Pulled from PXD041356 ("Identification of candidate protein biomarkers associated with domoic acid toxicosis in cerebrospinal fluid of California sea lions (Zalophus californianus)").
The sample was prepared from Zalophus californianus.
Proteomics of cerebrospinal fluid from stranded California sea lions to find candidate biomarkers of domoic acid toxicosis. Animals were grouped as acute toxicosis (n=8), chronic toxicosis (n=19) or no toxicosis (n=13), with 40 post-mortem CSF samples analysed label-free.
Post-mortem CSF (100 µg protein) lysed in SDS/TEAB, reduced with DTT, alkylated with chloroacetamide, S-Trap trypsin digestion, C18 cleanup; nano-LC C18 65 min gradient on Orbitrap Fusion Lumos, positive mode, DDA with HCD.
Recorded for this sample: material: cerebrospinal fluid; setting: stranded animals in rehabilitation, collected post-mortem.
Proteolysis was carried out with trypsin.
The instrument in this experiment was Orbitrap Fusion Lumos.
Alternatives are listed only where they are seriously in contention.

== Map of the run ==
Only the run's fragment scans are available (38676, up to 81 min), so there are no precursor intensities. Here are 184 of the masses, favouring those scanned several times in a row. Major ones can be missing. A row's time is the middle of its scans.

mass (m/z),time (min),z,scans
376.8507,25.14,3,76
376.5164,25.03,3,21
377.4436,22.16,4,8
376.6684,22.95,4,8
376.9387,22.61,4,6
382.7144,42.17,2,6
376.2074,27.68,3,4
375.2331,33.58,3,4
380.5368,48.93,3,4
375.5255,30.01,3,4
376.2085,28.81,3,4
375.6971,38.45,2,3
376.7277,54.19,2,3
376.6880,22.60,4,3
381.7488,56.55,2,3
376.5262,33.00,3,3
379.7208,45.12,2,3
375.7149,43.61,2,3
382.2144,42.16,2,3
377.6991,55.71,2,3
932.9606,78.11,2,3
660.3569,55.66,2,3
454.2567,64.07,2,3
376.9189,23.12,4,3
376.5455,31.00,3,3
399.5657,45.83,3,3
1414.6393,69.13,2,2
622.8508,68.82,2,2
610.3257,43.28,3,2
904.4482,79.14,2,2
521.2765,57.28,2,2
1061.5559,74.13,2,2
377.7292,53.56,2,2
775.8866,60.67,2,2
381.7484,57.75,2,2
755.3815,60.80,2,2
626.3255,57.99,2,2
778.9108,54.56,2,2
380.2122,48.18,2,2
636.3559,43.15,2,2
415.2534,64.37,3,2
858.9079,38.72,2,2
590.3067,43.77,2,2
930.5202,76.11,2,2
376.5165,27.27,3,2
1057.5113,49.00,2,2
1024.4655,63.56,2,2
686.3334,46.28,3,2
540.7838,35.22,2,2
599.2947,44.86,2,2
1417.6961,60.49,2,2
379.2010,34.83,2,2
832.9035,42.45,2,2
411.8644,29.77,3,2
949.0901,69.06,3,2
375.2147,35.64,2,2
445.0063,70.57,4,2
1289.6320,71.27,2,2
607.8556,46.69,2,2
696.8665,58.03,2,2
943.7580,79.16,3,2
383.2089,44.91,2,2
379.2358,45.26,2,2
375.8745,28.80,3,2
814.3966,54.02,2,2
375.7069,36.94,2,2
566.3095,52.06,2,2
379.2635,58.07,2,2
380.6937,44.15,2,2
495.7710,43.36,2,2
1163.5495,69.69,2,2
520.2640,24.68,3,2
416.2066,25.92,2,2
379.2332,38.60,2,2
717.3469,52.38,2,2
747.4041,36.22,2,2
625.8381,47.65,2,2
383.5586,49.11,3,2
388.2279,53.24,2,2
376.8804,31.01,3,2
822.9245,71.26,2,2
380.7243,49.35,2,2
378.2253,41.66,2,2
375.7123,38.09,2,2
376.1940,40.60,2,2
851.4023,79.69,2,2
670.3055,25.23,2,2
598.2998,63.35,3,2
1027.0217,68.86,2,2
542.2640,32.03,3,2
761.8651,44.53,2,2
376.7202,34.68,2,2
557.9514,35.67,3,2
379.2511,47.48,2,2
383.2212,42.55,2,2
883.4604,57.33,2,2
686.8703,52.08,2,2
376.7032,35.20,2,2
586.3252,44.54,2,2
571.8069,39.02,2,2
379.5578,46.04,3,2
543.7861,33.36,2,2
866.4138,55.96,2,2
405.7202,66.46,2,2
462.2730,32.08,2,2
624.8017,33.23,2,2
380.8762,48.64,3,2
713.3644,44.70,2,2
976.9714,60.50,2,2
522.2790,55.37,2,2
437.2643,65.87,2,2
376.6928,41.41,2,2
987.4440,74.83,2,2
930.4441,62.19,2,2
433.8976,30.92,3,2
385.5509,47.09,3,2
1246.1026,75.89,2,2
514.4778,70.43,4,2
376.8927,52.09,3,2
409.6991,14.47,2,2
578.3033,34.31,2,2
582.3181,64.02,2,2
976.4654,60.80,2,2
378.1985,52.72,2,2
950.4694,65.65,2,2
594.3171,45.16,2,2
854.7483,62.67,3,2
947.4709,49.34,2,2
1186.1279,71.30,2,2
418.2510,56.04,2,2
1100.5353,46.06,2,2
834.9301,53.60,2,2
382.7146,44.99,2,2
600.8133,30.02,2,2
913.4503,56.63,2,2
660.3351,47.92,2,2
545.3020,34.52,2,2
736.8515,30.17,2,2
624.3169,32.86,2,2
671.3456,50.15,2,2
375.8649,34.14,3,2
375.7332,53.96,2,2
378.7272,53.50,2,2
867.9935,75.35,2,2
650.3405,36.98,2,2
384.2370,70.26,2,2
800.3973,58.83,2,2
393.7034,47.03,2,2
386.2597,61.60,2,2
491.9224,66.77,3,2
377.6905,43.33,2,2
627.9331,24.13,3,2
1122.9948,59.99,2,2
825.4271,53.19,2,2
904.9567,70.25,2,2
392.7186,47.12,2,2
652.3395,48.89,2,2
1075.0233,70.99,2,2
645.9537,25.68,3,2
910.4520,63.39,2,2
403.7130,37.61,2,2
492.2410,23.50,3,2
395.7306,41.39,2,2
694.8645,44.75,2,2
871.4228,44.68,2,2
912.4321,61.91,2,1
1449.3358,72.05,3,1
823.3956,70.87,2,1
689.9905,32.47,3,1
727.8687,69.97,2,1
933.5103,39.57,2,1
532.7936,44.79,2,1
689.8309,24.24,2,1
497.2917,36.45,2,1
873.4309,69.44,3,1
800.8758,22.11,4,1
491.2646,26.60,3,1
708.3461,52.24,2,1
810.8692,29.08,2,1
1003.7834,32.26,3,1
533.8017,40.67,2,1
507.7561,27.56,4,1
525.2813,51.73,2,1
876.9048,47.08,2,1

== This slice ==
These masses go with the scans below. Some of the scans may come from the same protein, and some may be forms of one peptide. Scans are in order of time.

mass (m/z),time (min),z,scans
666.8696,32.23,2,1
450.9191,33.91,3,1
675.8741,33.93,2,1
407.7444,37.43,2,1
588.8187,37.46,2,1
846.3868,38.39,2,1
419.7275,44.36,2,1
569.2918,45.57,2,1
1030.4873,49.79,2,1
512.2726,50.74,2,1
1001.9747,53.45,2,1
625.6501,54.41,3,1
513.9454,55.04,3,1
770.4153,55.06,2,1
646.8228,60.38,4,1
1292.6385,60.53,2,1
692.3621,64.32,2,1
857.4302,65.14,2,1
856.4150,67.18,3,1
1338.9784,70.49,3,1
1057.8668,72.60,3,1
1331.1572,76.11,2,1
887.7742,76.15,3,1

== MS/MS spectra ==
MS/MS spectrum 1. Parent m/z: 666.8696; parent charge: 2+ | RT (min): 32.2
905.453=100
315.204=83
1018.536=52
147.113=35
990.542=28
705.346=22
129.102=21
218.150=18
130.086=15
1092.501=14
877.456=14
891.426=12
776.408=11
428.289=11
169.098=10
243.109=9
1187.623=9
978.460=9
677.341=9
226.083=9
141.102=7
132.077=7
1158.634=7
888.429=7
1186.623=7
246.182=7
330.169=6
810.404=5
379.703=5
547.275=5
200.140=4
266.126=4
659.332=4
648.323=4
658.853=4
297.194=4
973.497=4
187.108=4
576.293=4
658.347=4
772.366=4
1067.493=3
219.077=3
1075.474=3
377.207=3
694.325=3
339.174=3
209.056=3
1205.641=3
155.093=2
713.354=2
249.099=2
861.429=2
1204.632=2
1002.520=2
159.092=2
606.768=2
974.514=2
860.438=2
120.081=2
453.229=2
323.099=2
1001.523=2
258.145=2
Candidate peptides:
1) RYQQTVEIPAK, probability 99%
Peaks accounted for: b7 = 905.453; y3 = 315.204; b8 = 1018.536; y1 = 147.113; a8 = 990.542; y1-H2O = 129.102; y2 = 218.150; y1-NH3 = 130.086; a7 = 877.456; b6 = 776.408; y4 = 428.289; internal PA = 169.098; b10 13C = 1187.623; b5 = 677.341; internal PA-CO = 141.102; a10 = 1158.634; b7-NH3 = 888.429; b10 = 1186.623; b5-H2O^2 = 330.169; b6-H2O^2 = 379.703; y2-H2O = 200.140; b5-H2O = 659.332; y3-H2O = 297.194; b4 = 576.293; b5^2 = 339.174; b7^2 = 453.229

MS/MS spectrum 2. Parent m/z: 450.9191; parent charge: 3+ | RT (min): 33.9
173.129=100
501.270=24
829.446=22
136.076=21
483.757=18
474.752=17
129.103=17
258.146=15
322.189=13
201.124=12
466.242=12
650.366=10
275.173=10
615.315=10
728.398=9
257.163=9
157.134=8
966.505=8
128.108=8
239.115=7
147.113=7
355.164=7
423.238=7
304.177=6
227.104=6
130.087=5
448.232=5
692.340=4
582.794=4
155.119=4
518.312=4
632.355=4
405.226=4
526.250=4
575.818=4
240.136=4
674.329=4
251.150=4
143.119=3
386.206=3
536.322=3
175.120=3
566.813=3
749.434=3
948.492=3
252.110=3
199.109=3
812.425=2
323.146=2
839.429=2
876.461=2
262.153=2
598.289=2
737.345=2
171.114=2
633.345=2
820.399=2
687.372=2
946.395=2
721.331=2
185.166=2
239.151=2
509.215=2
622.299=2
Candidate peptides:
1) TVAIHTLNPEQK, probability 99%
Peaks accounted for: a2 = 173.129; y4 = 501.270; y7 = 829.446; y8^2 = 483.757; y8-H2O^2 = 474.752; y1-H2O = 129.103; y2-NH3 = 258.146; internal AIH = 322.189; b2 = 201.124; internal HTLN = 466.242; y2 = 275.173; y5 = 615.315; y6 = 728.398; y2-H2O = 257.163; y8 = 966.505; internal HT = 239.115; y1 = 147.113; internal PEQ = 355.164; internal AIHT = 423.238; internal PE = 227.104; y1-NH3 = 130.087; y10^2 = 575.818; internal IH = 251.150; internal VA-CO = 143.119; y3-H2O = 386.206; y10-H2O^2 = 566.813; y8-H2O = 948.492; internal PE-CO = 199.109; y7-NH3 = 812.425; y5-NH3 = 598.289; internal VA = 171.114

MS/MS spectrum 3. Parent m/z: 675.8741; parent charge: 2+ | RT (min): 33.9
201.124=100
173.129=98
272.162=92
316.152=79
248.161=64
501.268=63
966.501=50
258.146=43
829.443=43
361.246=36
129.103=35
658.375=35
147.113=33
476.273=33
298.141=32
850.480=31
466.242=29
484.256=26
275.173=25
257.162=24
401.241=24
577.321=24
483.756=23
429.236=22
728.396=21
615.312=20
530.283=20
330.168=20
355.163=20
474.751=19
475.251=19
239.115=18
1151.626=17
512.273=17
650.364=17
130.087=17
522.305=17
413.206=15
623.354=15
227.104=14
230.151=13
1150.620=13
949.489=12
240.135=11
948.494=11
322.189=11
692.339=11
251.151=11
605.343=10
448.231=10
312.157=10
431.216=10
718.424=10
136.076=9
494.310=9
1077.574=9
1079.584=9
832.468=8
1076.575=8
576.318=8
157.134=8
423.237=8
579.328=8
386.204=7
Same neutral mass as scan 2, at another charge and at about the same time. Recurring here: that scan's y1, y2, y4, y5, y6, y7, y8 and y8^2.
Candidate peptides:
1) TVAIHTLNPEQK, probability 99%
Peaks accounted for: b2 = 201.124; a2 = 173.129; b3 = 272.162; y4 = 501.268; y8 = 966.501; y2-NH3 = 258.146; y7 = 829.443; y1-H2O = 129.103; y1 = 147.113; b8 = 850.480; internal HTLN = 466.242; y8^2 13C = 484.256; y2 = 275.173; y2-H2O = 257.162; y8^2 = 483.756; y6 = 728.396; y5 = 615.312; b10-NH3^2 = 530.283; internal PEQ = 355.163; y8-H2O^2 = 474.751; y8-H2O^2 13C = 475.251; internal HT = 239.115; y10 13C = 1151.626; y1-NH3 = 130.087; b5 = 522.305; b6 = 623.354; internal PE = 227.104; y10 = 1150.620; y8-H2O 13C = 949.489; y8-H2O = 948.494; internal AIH = 322.189; internal IH = 251.151; b6-H2O = 605.343; b7-H2O = 718.424; a5 = 494.310; b10 13C = 1077.574; y9 = 1079.584; b8-H2O = 832.468; b10 = 1076.575; internal AIHT = 423.237; y3-H2O = 386.204

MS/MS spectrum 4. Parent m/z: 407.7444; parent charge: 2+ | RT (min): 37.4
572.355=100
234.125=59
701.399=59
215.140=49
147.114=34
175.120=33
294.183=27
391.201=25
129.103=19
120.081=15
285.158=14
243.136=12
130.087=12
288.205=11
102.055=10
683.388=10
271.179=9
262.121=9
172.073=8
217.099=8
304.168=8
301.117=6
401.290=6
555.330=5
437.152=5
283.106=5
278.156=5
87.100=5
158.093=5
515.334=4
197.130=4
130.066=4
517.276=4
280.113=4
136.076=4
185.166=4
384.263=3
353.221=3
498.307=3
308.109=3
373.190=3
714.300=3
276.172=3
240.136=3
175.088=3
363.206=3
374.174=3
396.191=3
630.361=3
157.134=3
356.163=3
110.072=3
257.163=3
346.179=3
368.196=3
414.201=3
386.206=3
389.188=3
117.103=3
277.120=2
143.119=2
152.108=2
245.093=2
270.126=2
Candidate peptides:
1) LEGNLLR, probability 99%
Peaks accounted for: y5 = 572.355; y6 = 701.399; a2 = 215.140; y1 = 175.120; internal GNL = 285.158; b2 = 243.136; y2 = 288.205; imm(E) = 102.055; y6-H2O = 683.388; y2-NH3 = 271.179; internal GN = 172.073; internal EGN = 301.117; y3 = 401.290; y5-NH3 = 555.330; internal EGN-H2O = 283.106; y1-NH3 = 158.093; y4 = 515.334; y3-NH3 = 384.263; y4-NH3 = 498.307; b4-H2O = 396.191; b4 = 414.201; a4 = 386.206

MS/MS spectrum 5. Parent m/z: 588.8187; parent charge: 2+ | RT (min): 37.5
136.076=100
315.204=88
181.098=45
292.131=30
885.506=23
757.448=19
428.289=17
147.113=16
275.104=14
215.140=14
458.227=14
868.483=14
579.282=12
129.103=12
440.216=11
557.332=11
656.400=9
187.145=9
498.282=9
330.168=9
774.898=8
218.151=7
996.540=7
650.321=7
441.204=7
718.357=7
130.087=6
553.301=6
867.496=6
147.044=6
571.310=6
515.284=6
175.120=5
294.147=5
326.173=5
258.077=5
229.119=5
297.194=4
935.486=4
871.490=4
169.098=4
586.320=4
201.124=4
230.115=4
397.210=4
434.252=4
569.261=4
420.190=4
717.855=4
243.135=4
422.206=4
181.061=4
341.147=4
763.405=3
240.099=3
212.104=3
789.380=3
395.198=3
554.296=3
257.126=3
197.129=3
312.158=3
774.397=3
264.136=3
Relative to scan 1, the neutral mass is about 156.10 Da lighter. Shared peaks include that scan's y1, y2, y3 and y4. Shifted by that mass: that scan's b4 to 420.190 (b3 here).
Candidate peptides:
1) YQQTVEIPAK, probability 99%
Peaks accounted for: imm(Y) = 136.076; y3 = 315.204; b2 = 292.131; y8 = 885.506; y7 = 757.448; y4 = 428.289; y1 = 147.113; b2-NH3 = 275.104; internal QTVE = 458.227; y8-NH3 = 868.483; y1-H2O = 129.103; y5 = 557.332; y6 = 656.400; y9-H2O^2 = 498.282; internal TVE = 330.168; y2 = 218.151; y9-NH3 = 996.540; y1-NH3 = 130.087; y8-H2O = 867.496; internal VE = 229.119; y3-H2O = 297.194; internal PA = 169.098; y2-NH3 = 201.124; internal QT = 230.115; y8-H2O^2 = 434.252; b3 = 420.190; internal QT-H2O = 212.104; internal QQ = 257.126; internal TVE-H2O = 312.158; a2 = 264.136
Apparently also in the isolation window: EITALAPSTM(ox)K [z=2] - b2 = 243.135; y2 = 294.147; y3 = 395.198; y5 = 579.282; y6 = 650.321; y7 = 763.405; y9 = 935.486

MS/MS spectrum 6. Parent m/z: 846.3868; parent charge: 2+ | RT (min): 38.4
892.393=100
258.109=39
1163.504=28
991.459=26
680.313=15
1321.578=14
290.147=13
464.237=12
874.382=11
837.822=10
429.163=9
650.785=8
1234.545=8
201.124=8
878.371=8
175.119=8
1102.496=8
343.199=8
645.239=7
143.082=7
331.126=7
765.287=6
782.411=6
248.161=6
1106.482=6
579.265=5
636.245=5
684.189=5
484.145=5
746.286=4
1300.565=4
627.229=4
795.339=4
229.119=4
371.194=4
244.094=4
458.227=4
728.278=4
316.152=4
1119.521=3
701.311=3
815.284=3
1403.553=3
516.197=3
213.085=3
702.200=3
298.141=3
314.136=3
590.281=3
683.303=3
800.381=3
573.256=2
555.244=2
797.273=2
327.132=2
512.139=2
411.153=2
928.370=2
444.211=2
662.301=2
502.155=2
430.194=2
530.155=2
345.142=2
Candidate peptides:
1) AADLSDQVPDTDSETK, probability 99%
Peaks accounted for: y8 = 892.393; b3 = 258.109; y9 = 991.459; y6 = 680.313; y12 = 1321.578; y4 = 464.237; y8-H2O = 874.382; internal PDTD = 429.163; y11 = 1234.545; internal LS = 201.124; y10-NH3 = 1102.496; a4 = 343.199; internal PDTDSE = 645.239; b2 = 143.082; internal SDQ = 331.126; y2 = 248.161; y5 = 579.265; y7 = 795.339; internal DL = 229.119; b4 = 371.194; internal DQ = 244.094; b5 = 458.227; internal DLS = 316.152; y10 = 1119.521; b7 = 701.311; internal PDTDS = 516.197; internal DLS-H2O = 298.141; internal PDT = 314.136; b7-H2O = 683.303; b8 = 800.381; b6 = 573.256; b6-H2O = 555.244; internal LSDQ = 444.211; y6-H2O = 662.301; internal SDQV = 430.194

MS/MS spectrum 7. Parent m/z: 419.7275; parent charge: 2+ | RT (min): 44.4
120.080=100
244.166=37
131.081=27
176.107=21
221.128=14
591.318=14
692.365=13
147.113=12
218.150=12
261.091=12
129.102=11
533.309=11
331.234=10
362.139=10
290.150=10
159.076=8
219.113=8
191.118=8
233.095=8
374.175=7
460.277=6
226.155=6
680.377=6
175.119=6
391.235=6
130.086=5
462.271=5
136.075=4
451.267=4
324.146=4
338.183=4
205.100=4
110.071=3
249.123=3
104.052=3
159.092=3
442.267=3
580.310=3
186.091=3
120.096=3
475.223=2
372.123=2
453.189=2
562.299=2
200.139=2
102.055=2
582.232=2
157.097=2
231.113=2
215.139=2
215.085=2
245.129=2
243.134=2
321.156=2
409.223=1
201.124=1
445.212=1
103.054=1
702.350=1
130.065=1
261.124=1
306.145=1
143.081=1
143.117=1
Candidate peptides:
1) SAFAAFPK, probability 99%
Peaks accounted for: imm(F) = 120.080; y2 = 244.166; a2 = 131.081; y1 = 147.113; y1-H2O = 129.102; y5 = 533.309; internal AFA = 290.150; b2 = 159.076; internal AF = 219.113; internal AF-CO = 191.118; y2-H2O = 226.155; y6 = 680.377; y3 = 391.235; y1-NH3 = 130.086; y4 = 462.271; internal FP = 245.129; b3 = 306.145; internal AA = 143.081

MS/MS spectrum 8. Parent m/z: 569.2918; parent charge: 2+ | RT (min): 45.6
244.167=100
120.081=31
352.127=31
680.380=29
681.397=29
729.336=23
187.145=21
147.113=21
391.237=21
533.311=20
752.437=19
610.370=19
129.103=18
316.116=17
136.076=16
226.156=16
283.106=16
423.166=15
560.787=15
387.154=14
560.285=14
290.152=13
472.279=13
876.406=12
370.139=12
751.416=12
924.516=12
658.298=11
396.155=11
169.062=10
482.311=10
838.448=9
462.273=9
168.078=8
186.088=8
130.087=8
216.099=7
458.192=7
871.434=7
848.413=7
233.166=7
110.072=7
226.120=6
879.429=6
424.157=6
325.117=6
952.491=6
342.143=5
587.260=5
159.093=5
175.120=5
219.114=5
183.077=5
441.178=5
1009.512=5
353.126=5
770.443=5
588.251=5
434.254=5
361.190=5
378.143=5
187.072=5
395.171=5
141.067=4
Relative to scan 7, the neutral mass is about 299.13 Da heavier. Recurring here: scan 7's y1, y2, y3, y4, y5 and y6.
Candidate peptides:
1) QGNSAFAAFPK, probability 99%
Peaks accounted for: y2 = 244.167; imm(F) = 120.081; y6 = 680.380; b8-H2O = 729.336; y1 = 147.113; y3 = 391.237; y5 = 533.311; y1-H2O = 129.103; y2-H2O = 226.156; b3-NH3 = 283.106; precursor-H2O^2 13C = 560.787; precursor-H2O^2 = 560.285; internal AFA = 290.152; b9-H2O = 876.406; b4-NH3 = 370.139; y7 = 751.416; b7-H2O = 658.298; b2-NH3 = 169.062; y8 = 838.448; y4 = 462.273; b2-H2O = 168.078; b2 = 186.088; y1-NH3 = 130.087; y9 = 952.491; b6-H2O = 587.260; internal AF = 219.114; b5-NH3 = 441.178; y10 = 1009.512; internal AFAA = 361.190

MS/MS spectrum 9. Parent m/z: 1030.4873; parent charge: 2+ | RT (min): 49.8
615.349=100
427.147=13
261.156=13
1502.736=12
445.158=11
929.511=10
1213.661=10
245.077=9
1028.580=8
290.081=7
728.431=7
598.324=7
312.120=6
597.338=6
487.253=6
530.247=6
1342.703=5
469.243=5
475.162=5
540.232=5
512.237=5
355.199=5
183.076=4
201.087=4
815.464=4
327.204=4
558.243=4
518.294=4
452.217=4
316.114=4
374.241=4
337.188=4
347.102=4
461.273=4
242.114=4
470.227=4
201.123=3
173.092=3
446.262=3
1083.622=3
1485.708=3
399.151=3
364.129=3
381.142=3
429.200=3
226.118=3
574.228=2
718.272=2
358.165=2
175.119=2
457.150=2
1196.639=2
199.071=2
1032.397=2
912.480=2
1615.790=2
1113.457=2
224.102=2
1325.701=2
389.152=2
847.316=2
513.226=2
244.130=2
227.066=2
Candidate peptides:
1) EAEDIC(cam)EGQVNSLPGSINK, probability 99%
Peaks accounted for: y6 = 615.349; b4-H2O = 427.147; y2 = 261.156; y14 = 1502.736; b4 = 445.158; y9 = 929.511; y12 = 1213.661; internal ED = 245.077; y10 = 1028.580; internal C(cam)E = 290.081; y7 = 728.431; y6-NH3 = 598.324; b3-H2O = 312.120; y6-H2O = 597.338; a5 = 530.247; y13 = 1342.703; internal PGSIN = 469.243; internal C(cam)EGQ = 475.162; b5-H2O = 540.232; internal SLPG = 355.199; b2-H2O = 183.076; b2 = 201.087; y8 = 815.464; b5 = 558.243; y5 = 518.294; internal AED = 316.114; y3 = 374.241; internal C(cam)EG = 347.102; y4 = 461.273; internal PGS = 242.114; internal SL = 201.123; a2 = 173.092; y14-NH3 = 1485.708; internal AEDI = 429.200; b6 = 718.272; internal EDI = 358.165; y12-NH3 = 1196.639; b9 = 1032.397; y9-NH3 = 912.480; b10-H2O = 1113.457; internal PGS-H2O = 224.102; internal DIC(cam) = 389.152; b7 = 847.316; y2-NH3 = 244.130; internal ED-H2O = 227.066

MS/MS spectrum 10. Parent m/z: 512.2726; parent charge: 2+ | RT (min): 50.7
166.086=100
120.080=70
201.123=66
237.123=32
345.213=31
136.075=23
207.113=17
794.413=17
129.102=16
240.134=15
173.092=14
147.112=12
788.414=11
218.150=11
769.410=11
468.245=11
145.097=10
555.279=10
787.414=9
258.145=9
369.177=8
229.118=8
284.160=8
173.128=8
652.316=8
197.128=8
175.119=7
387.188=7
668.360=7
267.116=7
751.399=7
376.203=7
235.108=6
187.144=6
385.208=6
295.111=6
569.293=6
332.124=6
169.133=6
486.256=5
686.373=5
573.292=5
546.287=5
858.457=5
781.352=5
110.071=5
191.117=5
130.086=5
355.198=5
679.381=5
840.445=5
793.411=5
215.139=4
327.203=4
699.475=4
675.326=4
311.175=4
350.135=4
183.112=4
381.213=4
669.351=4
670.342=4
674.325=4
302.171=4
Candidate peptides:
1) EKEVSLTAF, probability 99%
Peaks accounted for: y1 = 166.086; imm(F) = 120.080; internal SL = 201.123; y2 = 237.123; b2-H2O = 240.134; internal TA = 173.092; b7-H2O = 769.410; b4-H2O = 468.245; internal TA-CO = 145.097; b5-H2O = 555.279; b7 = 787.414; b2 = 258.145; b3-H2O = 369.177; internal EV = 229.118; internal SLT-H2O = 284.160; internal SL-CO = 173.128; internal LT-H2O = 197.128; b3 = 387.188; b6-H2O = 668.360; internal LT-CO = 187.144; b7-H2O^2 = 385.208; b4 = 486.256; b6 = 686.373; b5 = 573.292; b8 = 858.457; b8-H2O = 840.445; internal LT = 215.139; internal SL-H2O = 183.112; b6-NH3 = 669.351; internal SLT = 302.171

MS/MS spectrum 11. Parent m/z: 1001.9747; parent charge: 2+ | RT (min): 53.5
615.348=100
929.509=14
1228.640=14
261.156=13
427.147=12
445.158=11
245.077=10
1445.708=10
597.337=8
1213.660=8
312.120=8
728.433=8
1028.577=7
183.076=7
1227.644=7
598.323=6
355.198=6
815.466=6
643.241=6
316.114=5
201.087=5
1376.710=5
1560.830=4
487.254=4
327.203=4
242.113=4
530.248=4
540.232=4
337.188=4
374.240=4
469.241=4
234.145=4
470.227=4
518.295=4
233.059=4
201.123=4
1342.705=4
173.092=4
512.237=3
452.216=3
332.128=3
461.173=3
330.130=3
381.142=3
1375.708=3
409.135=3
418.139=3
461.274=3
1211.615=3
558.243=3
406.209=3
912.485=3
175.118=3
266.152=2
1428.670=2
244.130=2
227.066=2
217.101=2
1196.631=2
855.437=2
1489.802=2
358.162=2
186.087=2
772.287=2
Compared with scan 9, the neutral mass is about 57.03 Da lighter. Recurring here: that scan's y5, y6, y7, y8, y9, y10, y12 and y13. Moved by the same mass: scan 9's y14 to 1445.708.
Candidate peptides:
1) EAEDICEGQVNSLPGSINK, probability 99%
Peaks accounted for: y6 = 615.348; y9 = 929.509; y2 = 261.156; b4-H2O = 427.147; b4 = 445.158; internal ED = 245.077; y14 = 1445.708; y6-H2O = 597.337; y12 = 1213.660; b3-H2O = 312.120; y7 = 728.433; y10 = 1028.577; b2-H2O = 183.076; y6-NH3 = 598.323; internal SLPG = 355.198; y8 = 815.466; b6-H2O = 643.241; internal AED = 316.114; b2 = 201.087; internal PGS = 242.113; a5 = 530.248; b5-H2O = 540.232; y3 = 374.240; internal PGSIN = 469.241; y5 = 518.295; internal CE = 233.059; internal SL = 201.123; y13 = 1342.705; a2 = 173.092; internal DIC = 332.128; internal EDIC = 461.173; b3 = 330.130; internal CEGQ = 418.139; y4 = 461.274; b5 = 558.243; y9-NH3 = 912.485; y2-NH3 = 244.130; internal ED-H2O = 227.066; internal IC = 217.101; y12-NH3 = 1196.631; internal EDI = 358.162; internal GQ = 186.087; b7-H2O = 772.287

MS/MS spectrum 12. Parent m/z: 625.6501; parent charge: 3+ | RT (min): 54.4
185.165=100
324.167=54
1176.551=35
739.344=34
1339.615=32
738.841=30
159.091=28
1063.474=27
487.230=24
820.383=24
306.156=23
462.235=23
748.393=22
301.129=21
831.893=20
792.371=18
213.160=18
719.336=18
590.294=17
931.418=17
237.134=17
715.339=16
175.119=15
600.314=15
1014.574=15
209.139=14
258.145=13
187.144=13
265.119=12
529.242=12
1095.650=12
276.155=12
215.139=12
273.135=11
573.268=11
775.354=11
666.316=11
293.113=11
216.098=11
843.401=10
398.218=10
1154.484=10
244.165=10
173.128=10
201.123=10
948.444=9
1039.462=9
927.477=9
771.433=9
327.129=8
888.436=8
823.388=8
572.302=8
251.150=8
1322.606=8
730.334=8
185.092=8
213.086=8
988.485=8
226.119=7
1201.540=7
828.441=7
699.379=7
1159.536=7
Candidate peptides:
1) VISVHYLDQTEQWEK, probability 99%
Peaks accounted for: a2 = 185.165; internal SVH = 324.167; y9 = 1176.551; y11^2 13C = 739.344; y10 = 1339.615; y11^2 = 738.841; imm(W) = 159.091; y8 = 1063.474; internal SVHY = 487.230; y6 = 820.383; internal SVH-H2O = 306.156; y3 = 462.235; internal HY = 301.129; y13^2 = 831.893; b2 = 213.160; y5 = 719.336; y4 = 590.294; y7-NH3 = 931.418; internal VH = 237.134; internal VH-CO = 209.139; y2-H2O = 258.145; internal HYLD = 529.242; y2 = 276.155; internal HY-CO = 273.135; y4-NH3 = 573.268; internal IS-CO = 173.128; internal IS = 201.123; y7 = 948.444; y14^2 = 888.436; y11-NH3^2 = 730.334; b6 = 699.379; y9-NH3 = 1159.536

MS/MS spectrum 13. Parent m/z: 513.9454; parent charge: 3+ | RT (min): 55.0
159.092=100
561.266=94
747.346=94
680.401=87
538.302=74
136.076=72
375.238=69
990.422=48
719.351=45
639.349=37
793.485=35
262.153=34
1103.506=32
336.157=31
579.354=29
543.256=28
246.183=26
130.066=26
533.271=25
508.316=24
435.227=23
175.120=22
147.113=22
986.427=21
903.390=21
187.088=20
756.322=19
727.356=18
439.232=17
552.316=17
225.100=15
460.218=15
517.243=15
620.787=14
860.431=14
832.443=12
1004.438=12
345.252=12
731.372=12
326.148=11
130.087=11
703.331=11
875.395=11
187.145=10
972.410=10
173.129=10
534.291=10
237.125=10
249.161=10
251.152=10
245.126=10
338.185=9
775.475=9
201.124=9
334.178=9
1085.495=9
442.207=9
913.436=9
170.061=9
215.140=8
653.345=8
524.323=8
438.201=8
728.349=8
Candidate peptides:
1) RESSTWLTAYVVK, probability 99%
Peaks accounted for: imm(W) = 159.092; b5 = 561.266; b6 = 747.346; y6 = 680.401; imm(Y) = 136.076; a6 = 719.351; y7 = 793.485; internal TAY = 336.157; y5 = 579.354; b5-H2O = 543.256; y2 = 246.183; a5 = 533.271; y4 = 508.316; internal TAYV = 435.227; y1 = 147.113; b4 = 460.218; b7 = 860.431; y3 = 345.252; y1-NH3 = 130.087; internal LT-CO = 187.145; y3^2 = 173.129; y7-H2O = 775.475; internal AYV = 334.178; b4-H2O = 442.207; internal LT = 215.140

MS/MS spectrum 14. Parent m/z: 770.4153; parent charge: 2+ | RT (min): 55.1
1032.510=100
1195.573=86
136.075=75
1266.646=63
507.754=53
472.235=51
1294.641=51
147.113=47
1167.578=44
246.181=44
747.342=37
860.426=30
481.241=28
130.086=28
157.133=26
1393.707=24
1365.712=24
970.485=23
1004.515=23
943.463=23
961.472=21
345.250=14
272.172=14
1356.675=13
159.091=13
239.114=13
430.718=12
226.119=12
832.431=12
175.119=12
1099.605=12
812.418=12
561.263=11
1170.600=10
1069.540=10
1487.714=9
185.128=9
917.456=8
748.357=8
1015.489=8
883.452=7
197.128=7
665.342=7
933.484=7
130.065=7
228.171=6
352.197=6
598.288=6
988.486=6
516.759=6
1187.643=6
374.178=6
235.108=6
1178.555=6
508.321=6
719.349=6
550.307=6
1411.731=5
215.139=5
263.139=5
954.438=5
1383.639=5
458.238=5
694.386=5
Same neutral mass as scan 13, in a different charge state and at about the same time. Shared peaks include that scan's b5, b6, b7, y1, y2 and y3.
Candidate peptides:
1) RESSTWLTAYVVK, probability 99%
Peaks accounted for: b9 = 1032.510; b10 = 1195.573; imm(Y) = 136.075; a11 = 1266.646; b9-H2O^2 = 507.754; b8-H2O^2 = 472.235; b11 = 1294.641; y1 = 147.113; a10 = 1167.578; y2 = 246.181; b6 = 747.342; b7 = 860.426; b8^2 = 481.241; y1-NH3 = 130.086; b12 = 1393.707; y12-H2O = 1365.712; a9 = 1004.515; b8-H2O = 943.463; b8 = 961.472; y3 = 345.250; imm(W) = 159.091; b7^2 = 430.718; a7 = 832.431; b5 = 561.263; b9-NH3 = 1015.489; internal LT-H2O = 197.128; a8 = 933.484; y2-H2O = 228.171; b10^2 = 598.288; b9^2 = 516.759; b6^2 = 374.178; internal AY = 235.108; b10-NH3 = 1178.555; a6 = 719.349; internal LT = 215.139; internal YV = 263.139
Apparently also in the isolation window: AIEEGVSHMWTVSAFQQHPR [z=3] - y1 = 175.119; b2 = 185.128; y2 = 272.172; y6 = 812.418; y7 = 883.452; b9 = 954.438; y8 = 970.485; y10 = 1170.600; y11 = 1356.675; y12 = 1487.714

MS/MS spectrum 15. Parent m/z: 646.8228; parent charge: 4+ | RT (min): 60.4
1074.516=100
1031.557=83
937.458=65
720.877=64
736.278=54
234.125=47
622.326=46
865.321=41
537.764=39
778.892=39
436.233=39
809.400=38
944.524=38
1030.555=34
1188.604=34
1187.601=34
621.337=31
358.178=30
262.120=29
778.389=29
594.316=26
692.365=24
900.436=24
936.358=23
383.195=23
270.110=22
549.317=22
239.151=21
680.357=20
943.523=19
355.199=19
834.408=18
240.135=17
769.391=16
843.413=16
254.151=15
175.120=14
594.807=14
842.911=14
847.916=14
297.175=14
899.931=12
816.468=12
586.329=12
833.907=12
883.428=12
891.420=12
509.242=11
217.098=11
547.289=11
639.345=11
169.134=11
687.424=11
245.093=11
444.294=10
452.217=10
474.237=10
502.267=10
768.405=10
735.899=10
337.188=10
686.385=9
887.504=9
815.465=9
Candidate peptides:
1) QKPDGIFNEDGPVIHQEMIGGFR, probability 99%
Peaks accounted for: y9 = 1074.516; y8 = 937.458; y13^2 = 720.877; b6-NH3 = 622.326; y9^2 = 537.764; y14^2 13C = 778.892; y4 = 436.233; y7 = 809.400; y10 13C = 1188.604; y10 = 1187.601; b6-H2O = 621.337; y14^2 = 778.389; y12^2 = 692.365; y16^2 13C = 900.436; internal PDGI = 383.195; internal PDG = 270.110; y5 = 549.317; b2-H2O = 239.151; y6 = 680.357; y15-H2O^2 13C = 834.408; b2-NH3 = 240.135; b7-NH3 = 769.391; y15^2 13C = 843.413; internal GPV = 254.151; y1 = 175.120; y15^2 = 842.911; y16^2 = 899.931; y15-H2O^2 = 833.907; b8-NH3 = 883.428; y16-NH3^2 = 891.420; b5-NH3 = 509.242; b6 = 639.345; b4-NH3 = 452.217; b7-H2O = 768.405; b3-NH3 = 337.188
Apparently also in the isolation window: NFSGAELEGLVR [z=2] - b2 = 262.120; y4 = 444.294; y7 = 815.465; y9 = 943.523; y10 = 1030.555

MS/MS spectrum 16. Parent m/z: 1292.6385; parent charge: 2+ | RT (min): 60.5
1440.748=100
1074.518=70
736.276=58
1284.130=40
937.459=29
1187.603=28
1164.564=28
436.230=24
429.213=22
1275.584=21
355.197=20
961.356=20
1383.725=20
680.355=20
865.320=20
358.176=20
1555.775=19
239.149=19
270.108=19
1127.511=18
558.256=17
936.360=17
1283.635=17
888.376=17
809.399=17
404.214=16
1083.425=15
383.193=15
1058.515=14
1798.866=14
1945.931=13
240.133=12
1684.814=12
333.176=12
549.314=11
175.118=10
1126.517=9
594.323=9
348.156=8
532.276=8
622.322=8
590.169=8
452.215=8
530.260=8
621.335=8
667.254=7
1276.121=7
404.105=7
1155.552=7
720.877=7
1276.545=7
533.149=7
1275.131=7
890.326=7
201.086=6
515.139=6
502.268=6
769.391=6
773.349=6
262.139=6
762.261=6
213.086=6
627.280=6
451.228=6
The same neutral mass as scan 15, in a different charge state and at about the same time. Recurring here: scan 15's y4, y5, y6, y7, y8, y9, y10 and y13^2.
Candidate peptides:
1) QKPDGIFNEDGPVIHQEMIGGFR, probability 99%
Peaks accounted for: y13 = 1440.748; y9 = 1074.518; precursor-NH3^2 = 1284.130; y8 = 937.459; y10 = 1187.603; y21^2 = 1164.564; y4 = 436.230; y12 = 1383.725; y6 = 680.355; y14 = 1555.775; b2-H2O = 239.149; internal PDG = 270.108; b10-NH3 = 1127.511; precursor-H2O^2 = 1283.635; y7 = 809.399; internal PDGI = 383.193; y19^2 = 1058.515; y16 = 1798.866; y17 = 1945.931; b2-NH3 = 240.133; y15 = 1684.814; y5 = 549.314; y1 = 175.118; b10-H2O = 1126.517; b6-NH3 = 622.322; b4-NH3 = 452.215; internal PDGIF = 530.260; b6-H2O = 621.335; y21-H2O^2 = 1155.552; y13^2 = 720.877; b7-NH3 = 769.391; internal PD = 213.086; b4-H2O = 451.228

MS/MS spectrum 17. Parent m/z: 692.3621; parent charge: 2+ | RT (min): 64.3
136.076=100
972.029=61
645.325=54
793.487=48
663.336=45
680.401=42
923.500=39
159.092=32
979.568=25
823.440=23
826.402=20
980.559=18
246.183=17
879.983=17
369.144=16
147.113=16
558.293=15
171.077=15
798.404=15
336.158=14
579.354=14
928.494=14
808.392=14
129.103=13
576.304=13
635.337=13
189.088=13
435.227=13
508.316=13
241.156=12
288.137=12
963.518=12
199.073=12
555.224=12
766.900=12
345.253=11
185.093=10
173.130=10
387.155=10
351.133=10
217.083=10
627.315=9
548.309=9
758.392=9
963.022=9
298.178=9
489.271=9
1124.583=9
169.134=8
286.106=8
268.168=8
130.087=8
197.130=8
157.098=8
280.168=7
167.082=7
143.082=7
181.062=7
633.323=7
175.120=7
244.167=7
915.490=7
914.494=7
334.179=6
Against scan 13, this peptide measures about 156.10 Da lighter. Shared peaks include scan 13's y1, y2, y3, y4, y5, y6 and y7.
Candidate peptides:
1) ESSTWLTAYVVK, probability 99%
Peaks accounted for: imm(Y) = 136.076; y7 = 793.487; y6 = 680.401; imm(W) = 159.092; y8 = 979.568; y2 = 246.183; y1 = 147.113; internal TAY = 336.158; y5 = 579.354; y1-H2O = 129.103; a2 = 189.088; internal TAYV = 435.227; y4 = 508.316; b2-H2O = 199.073; y3 = 345.253; b4-H2O = 387.155; b2 = 217.083; b3-H2O = 286.106; y1-NH3 = 130.087; internal AYV = 334.179

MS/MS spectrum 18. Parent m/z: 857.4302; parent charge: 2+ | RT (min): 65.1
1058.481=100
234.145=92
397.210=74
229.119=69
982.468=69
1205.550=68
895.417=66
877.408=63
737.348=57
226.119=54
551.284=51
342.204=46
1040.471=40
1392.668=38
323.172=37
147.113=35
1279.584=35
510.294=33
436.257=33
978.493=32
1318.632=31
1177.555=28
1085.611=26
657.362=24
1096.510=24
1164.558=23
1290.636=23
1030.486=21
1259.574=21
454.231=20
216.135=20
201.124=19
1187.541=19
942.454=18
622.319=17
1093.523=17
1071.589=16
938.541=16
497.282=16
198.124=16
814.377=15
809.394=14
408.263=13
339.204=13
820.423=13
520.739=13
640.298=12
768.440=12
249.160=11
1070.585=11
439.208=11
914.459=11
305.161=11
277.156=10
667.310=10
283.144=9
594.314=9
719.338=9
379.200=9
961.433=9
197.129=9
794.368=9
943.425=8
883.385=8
Candidate peptides:
1) VELLYNPAFCSAATSK, probability 99%
Peaks accounted for: y2 = 234.145; b2 = 229.119; y10 = 982.468; b3 = 342.204; y1 = 147.113; y11 = 1096.510; y12 = 1259.574; y2-H2O = 216.135; a2 = 201.124; y8 = 814.377; y7 = 667.310

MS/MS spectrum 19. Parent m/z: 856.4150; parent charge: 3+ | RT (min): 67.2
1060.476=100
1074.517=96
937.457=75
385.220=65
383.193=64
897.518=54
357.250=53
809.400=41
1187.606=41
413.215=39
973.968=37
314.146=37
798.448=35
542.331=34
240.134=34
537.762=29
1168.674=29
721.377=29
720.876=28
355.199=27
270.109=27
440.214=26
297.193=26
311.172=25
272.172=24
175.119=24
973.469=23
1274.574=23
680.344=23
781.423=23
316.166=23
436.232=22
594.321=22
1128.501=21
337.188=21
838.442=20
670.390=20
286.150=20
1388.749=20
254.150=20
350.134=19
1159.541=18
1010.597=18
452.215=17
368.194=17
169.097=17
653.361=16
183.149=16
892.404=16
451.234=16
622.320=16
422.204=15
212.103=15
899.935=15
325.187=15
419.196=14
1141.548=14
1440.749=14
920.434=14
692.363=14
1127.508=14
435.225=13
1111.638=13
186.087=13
Against scan 15, this peptide measures about 17.04 Da lighter. Recurring here: that scan's y7, y8, y9, y9^2, y10, y12^2, y13^2 and y16^2. Moved by the same mass: that scan's b6 to 622.320.
Candidate peptides:
1) (pyro)-QKPDGIFNEDGPVIHQEMIGGFR, probability 90%
Peaks accounted for: y9 = 1074.517; y8 = 937.457; internal PDGI = 383.193; y7 = 809.400; y10 = 1187.606; y17^2 13C = 973.968; b2 = 240.134; y9^2 = 537.762; y13^2 13C = 721.377; y13^2 = 720.876; internal PDG = 270.109; y1 = 175.119; y17^2 = 973.469; y4 = 436.232; b3 = 337.188; internal GPV = 254.150; b4 = 452.215; b3^2 = 169.097; b6 = 622.320; y16^2 = 899.935; y13 = 1440.749; y8-NH3 = 920.434; y12^2 = 692.363; b10 = 1127.508
Apparently also in the isolation window: AGGAGVPAFYTSTGYGTLVQQGGAPIK [z=3] - b3 = 186.087; b5 = 314.146; y3 = 357.250; b6 = 413.215; y6 = 542.331; y7 = 670.390; y8 = 798.448; y9 = 897.518; y10 = 1010.597; y12 = 1168.674; y14 = 1388.749

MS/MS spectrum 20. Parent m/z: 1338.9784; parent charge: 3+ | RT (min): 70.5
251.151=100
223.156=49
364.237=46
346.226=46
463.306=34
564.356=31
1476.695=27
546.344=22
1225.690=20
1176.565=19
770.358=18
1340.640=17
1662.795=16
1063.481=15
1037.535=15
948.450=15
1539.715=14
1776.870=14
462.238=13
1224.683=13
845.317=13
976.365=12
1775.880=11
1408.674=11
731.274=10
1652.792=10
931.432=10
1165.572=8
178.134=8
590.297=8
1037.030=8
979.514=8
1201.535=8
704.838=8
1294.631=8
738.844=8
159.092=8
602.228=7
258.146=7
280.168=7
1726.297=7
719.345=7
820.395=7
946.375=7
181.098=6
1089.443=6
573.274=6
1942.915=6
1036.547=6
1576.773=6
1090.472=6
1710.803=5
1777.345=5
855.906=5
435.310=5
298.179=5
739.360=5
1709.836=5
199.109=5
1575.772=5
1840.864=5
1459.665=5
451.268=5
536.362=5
Candidate peptides:
1) HLIVTPTGC(cam)GEQ(deam)NMIGMTPTVISVHYLDQTEQWEK at M+1, probability 70%
2) HLIVTPTGC(cam)GEQN(deam)MIGMTPTVISVHYLDQTEQWEK at M+1, probability 20%
Peaks accounted for (top candidate): b2 = 251.151; a2 = 223.156; b3 = 364.237; b3-H2O = 346.226; b4 = 463.306; b5 = 564.356; y11 = 1476.695; b5-H2O = 546.344; y9 = 1176.565; b14^2 = 770.358; y13 = 1662.795; y8 = 1063.481; y17^2 13C = 1037.535; y7 = 948.450; b14 = 1539.715; b32^2 = 1776.870; y3 = 462.238; y14 = 1775.880; b13 = 1408.674; b15 = 1652.792; y7-NH3 = 931.432; b11 = 1165.572; y4 = 590.297; y17^2 = 1037.030; b9 = 979.514; b13^2 = 704.838; b12 = 1294.631; y11^2 = 738.844; imm(W) = 159.092; internal PTGC(cam)GE = 602.228; y2-H2O = 258.146; internal VTP-H2O = 280.168; y5 = 719.345; y6 = 820.395; internal TP-H2O = 181.098; y4-NH3 = 573.274; b10 = 1036.547; y12 13C = 1576.773; a4 = 435.310; internal VTP = 298.179; b16 = 1709.836; internal TP = 199.109; y12 = 1575.772; b17 = 1840.864; y11-NH3 = 1459.665; a5 = 536.362

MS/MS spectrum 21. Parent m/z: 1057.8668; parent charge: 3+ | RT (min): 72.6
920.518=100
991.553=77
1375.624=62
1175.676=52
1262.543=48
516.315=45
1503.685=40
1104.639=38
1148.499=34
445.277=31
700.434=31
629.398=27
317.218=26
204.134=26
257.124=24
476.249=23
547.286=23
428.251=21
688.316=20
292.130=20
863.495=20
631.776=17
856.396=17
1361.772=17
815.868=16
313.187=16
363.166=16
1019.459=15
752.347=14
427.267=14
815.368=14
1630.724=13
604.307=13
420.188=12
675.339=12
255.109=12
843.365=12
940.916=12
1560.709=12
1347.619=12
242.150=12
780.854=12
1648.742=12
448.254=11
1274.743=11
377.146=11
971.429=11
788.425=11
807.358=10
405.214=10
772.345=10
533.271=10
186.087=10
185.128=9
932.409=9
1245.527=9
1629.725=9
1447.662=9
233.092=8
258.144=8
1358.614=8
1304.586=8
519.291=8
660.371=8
Candidate peptides:
1) AGQYLADHYENLQGSYSVAIAGYALAQLGK, probability 99%
Peaks accounted for: y9 = 920.518; y10 = 991.553; b12 = 1375.624; y12 = 1175.676; b11 = 1262.543; y5 = 516.315; b13 = 1503.685; y11 = 1104.639; b10 = 1148.499; y4 = 445.277; y7 = 700.434; y6 = 629.398; y3 = 317.218; y2 = 204.134; b3 = 257.124; internal QYLA = 476.249; y4-NH3 = 428.251; b12^2 = 688.316; internal QY = 292.130; y8 = 863.495; b11^2 = 631.776; b8 = 856.396; y14 = 1361.772; b15-H2O^2 13C = 815.868; internal LAQ = 313.187; internal AGYA = 363.166; b9 = 1019.459; b13^2 = 752.347; y4-H2O = 427.267; b15-H2O^2 = 815.368; b15-NH3 = 1630.724; b6 = 604.307; b4 = 420.188; b17-NH3^2 = 940.916; b14 = 1560.709; internal LQ = 242.150; b14^2 = 780.854; y13 = 1274.743; internal QYL = 405.214; b14-NH3^2 = 772.345; b5 = 533.271; internal GQ = 186.087; internal LA = 185.128; b11-NH3 = 1245.527; b15-H2O = 1629.725; internal SVA = 258.144

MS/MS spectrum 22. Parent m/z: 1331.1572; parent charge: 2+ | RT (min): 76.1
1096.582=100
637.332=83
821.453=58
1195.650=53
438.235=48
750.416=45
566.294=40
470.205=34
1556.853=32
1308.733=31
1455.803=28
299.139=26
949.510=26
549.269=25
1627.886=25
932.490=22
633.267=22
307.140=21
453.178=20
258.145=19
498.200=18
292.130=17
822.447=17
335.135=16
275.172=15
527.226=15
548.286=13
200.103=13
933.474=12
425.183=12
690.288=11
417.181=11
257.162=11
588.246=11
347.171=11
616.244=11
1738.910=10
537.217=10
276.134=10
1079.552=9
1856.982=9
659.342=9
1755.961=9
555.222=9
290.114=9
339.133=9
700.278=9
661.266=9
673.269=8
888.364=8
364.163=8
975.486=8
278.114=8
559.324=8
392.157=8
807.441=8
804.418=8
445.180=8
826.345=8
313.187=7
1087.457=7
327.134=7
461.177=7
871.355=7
Candidate peptides:
1) YYGGGYGSTQATFLVFQALAQYQK, probability 99%
Peaks accounted for: y9 = 1096.582; y5 = 637.332; y7 = 821.453; y10 = 1195.650; y3 = 438.235; y6 = 750.416; y4 = 566.294; a5 = 470.205; y13 = 1556.853; y11 = 1308.733; y12 = 1455.803; a2 = 299.139; y8 = 949.510; y4-NH3 = 549.269; y14 = 1627.886; y8-NH3 = 932.490; a6 = 633.267; y2-NH3 = 258.145; b5 = 498.200; internal QY = 292.130; internal YGGG = 335.135; y2 = 275.172; y4-H2O = 548.286; internal QA = 200.103; y2-H2O = 257.162; internal FQA = 347.171; y15-NH3 = 1738.910; internal FQ = 276.134; y9-NH3 = 1079.552; y16 = 1856.982; y15 = 1755.961; b7-H2O = 700.278; b6 = 661.266; internal YGG = 278.114; internal QAL = 313.187; b11-H2O = 1087.457; b2 = 327.134

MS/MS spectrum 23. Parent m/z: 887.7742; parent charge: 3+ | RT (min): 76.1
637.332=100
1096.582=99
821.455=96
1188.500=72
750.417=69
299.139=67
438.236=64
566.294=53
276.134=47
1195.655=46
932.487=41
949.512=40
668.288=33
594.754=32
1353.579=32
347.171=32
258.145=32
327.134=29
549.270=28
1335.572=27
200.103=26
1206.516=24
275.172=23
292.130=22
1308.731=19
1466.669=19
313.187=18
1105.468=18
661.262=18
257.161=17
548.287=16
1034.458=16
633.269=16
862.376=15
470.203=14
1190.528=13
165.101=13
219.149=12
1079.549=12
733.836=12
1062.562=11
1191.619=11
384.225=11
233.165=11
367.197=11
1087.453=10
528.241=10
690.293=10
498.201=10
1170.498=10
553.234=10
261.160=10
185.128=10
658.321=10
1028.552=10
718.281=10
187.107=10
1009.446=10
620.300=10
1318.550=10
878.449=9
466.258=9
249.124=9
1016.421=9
The same neutral mass as scan 22, in a different charge state and at about the same time. Recurring here: scan 22's y4, y5, y6, y7, y8, y9, y10 and y11.
Candidate peptides:
1) YYGGGYGSTQATFLVFQALAQYQK, probability 99%
Peaks accounted for: y5 = 637.332; y9 = 1096.582; y7 = 821.455; b12-H2O = 1188.500; y6 = 750.417; a2 = 299.139; y3 = 438.236; y4 = 566.294; internal FQ = 276.134; y10 = 1195.655; y8-NH3 = 932.487; y8 = 949.512; b13 = 1353.579; internal FQA = 347.171; y2-NH3 = 258.145; b2 = 327.134; y4-NH3 = 549.270; b13-H2O = 1335.572; internal QA = 200.103; b12 = 1206.516; y2 = 275.172; internal QY = 292.130; y11 = 1308.731; b14 = 1466.669; internal QAL = 313.187; b11 = 1105.468; b6 = 661.262; y2-H2O = 257.161; y4-H2O = 548.287; a6 = 633.269; a5 = 470.203; y9-NH3 = 1079.549; internal QALA = 384.225; internal FL-CO = 233.165; y6-NH3^2 = 367.197; b11-H2O = 1087.453; a7 = 690.293; b5 = 498.201; internal FL = 261.160; internal AL = 185.128; b7 = 718.281; y5-NH3 = 620.300; internal TF = 249.124; b10-H2O = 1016.421

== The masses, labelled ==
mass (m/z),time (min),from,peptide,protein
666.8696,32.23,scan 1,RYQQTVEIPAK,Complement C3 (A0A6J2C6Z1)
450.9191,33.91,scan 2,TVAIHTLNPEQK,Complement C3 (A0A6J2C6Z1)
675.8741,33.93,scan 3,TVAIHTLNPEQK,Complement C3 (A0A6J2C6Z1)
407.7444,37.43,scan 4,LEGNLLR,Complement C3 (A0A6J2C6Z1)
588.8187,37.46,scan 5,YQQTVEIPAK,Complement C3 (A0A6J2C6Z1)
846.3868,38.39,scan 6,AADLSDQVPDTDSETK,Complement C3 (A0A6J2C6Z1)
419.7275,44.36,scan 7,SAFAAFPK,Complement C3 (A0A6J2C6Z1)
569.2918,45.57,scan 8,QGNSAFAAFPK,Complement C3 (A0A6J2C6Z1)
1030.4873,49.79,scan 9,EAEDIC(cam)EGQVNSLPGSINK,Complement C3 (A0A6J2C6Z1)
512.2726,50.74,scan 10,EKEVSLTAF,Complement C3 (A0A6J2C6Z1)
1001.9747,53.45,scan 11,EAEDICEGQVNSLPGSINK,Complement C3 (A0A6J2C6Z1)
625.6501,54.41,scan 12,VISVHYLDQTEQWEK,Complement C3 (A0A6J2C6Z1)
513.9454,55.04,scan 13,RESSTWLTAYVVK,Complement C3 (A0A6J2C6Z1)
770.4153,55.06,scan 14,RESSTWLTAYVVK,Complement C3 (A0A6J2C6Z1)
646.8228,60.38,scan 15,QKPDGIFNEDGPVIHQEMIGGFR,Complement C3 (A0A6J2C6Z1)
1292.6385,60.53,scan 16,QKPDGIFNEDGPVIHQEMIGGFR,Complement C3 (A0A6J2C6Z1)
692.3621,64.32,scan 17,ESSTWLTAYVVK,Complement C3 (A0A6J2C6Z1)
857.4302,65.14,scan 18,VELLYNPAFCSAATSK,Complement C3 (A0A6J2C6Z1)
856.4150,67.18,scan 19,(pyro)-QKPDGIFNEDGPVIHQEMIGGFR,Complement C3 (A0A6J2C6Z1)
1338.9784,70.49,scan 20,HLIVTPTGC(cam)GEQ(deam)NMIGMTPTVISVHYLDQTEQWEK at M+1 (uncertain),Complement C3 (A0A6J2C6Z1)
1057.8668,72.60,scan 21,AGQYLADHYENLQGSYSVAIAGYALAQLGK,Complement C3 (A0A6J2C6Z1)
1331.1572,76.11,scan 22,YYGGGYGSTQATFLVFQALAQYQK,Complement C3 (A0A6J2C6Z1)
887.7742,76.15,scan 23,YYGGGYGSTQATFLVFQALAQYQK,Complement C3 (A0A6J2C6Z1)

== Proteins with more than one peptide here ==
- Scans 1, 2, 3, 4, 5, 6, 7, 8, 9, 10, 11, 12, 13, 14, 15, 16, 17, 18, 19, 20, 21, 22 and 23: 17 peptides of Complement C3 (C3, A0A6J2C6Z1). These scans cover residues 863-878, 880-890, 940-951, 963-978, 1001-1035, 1060-1083, 1111-1133, 1137-1145, 1152-1207 and 1260-1283 of its 1661 residues.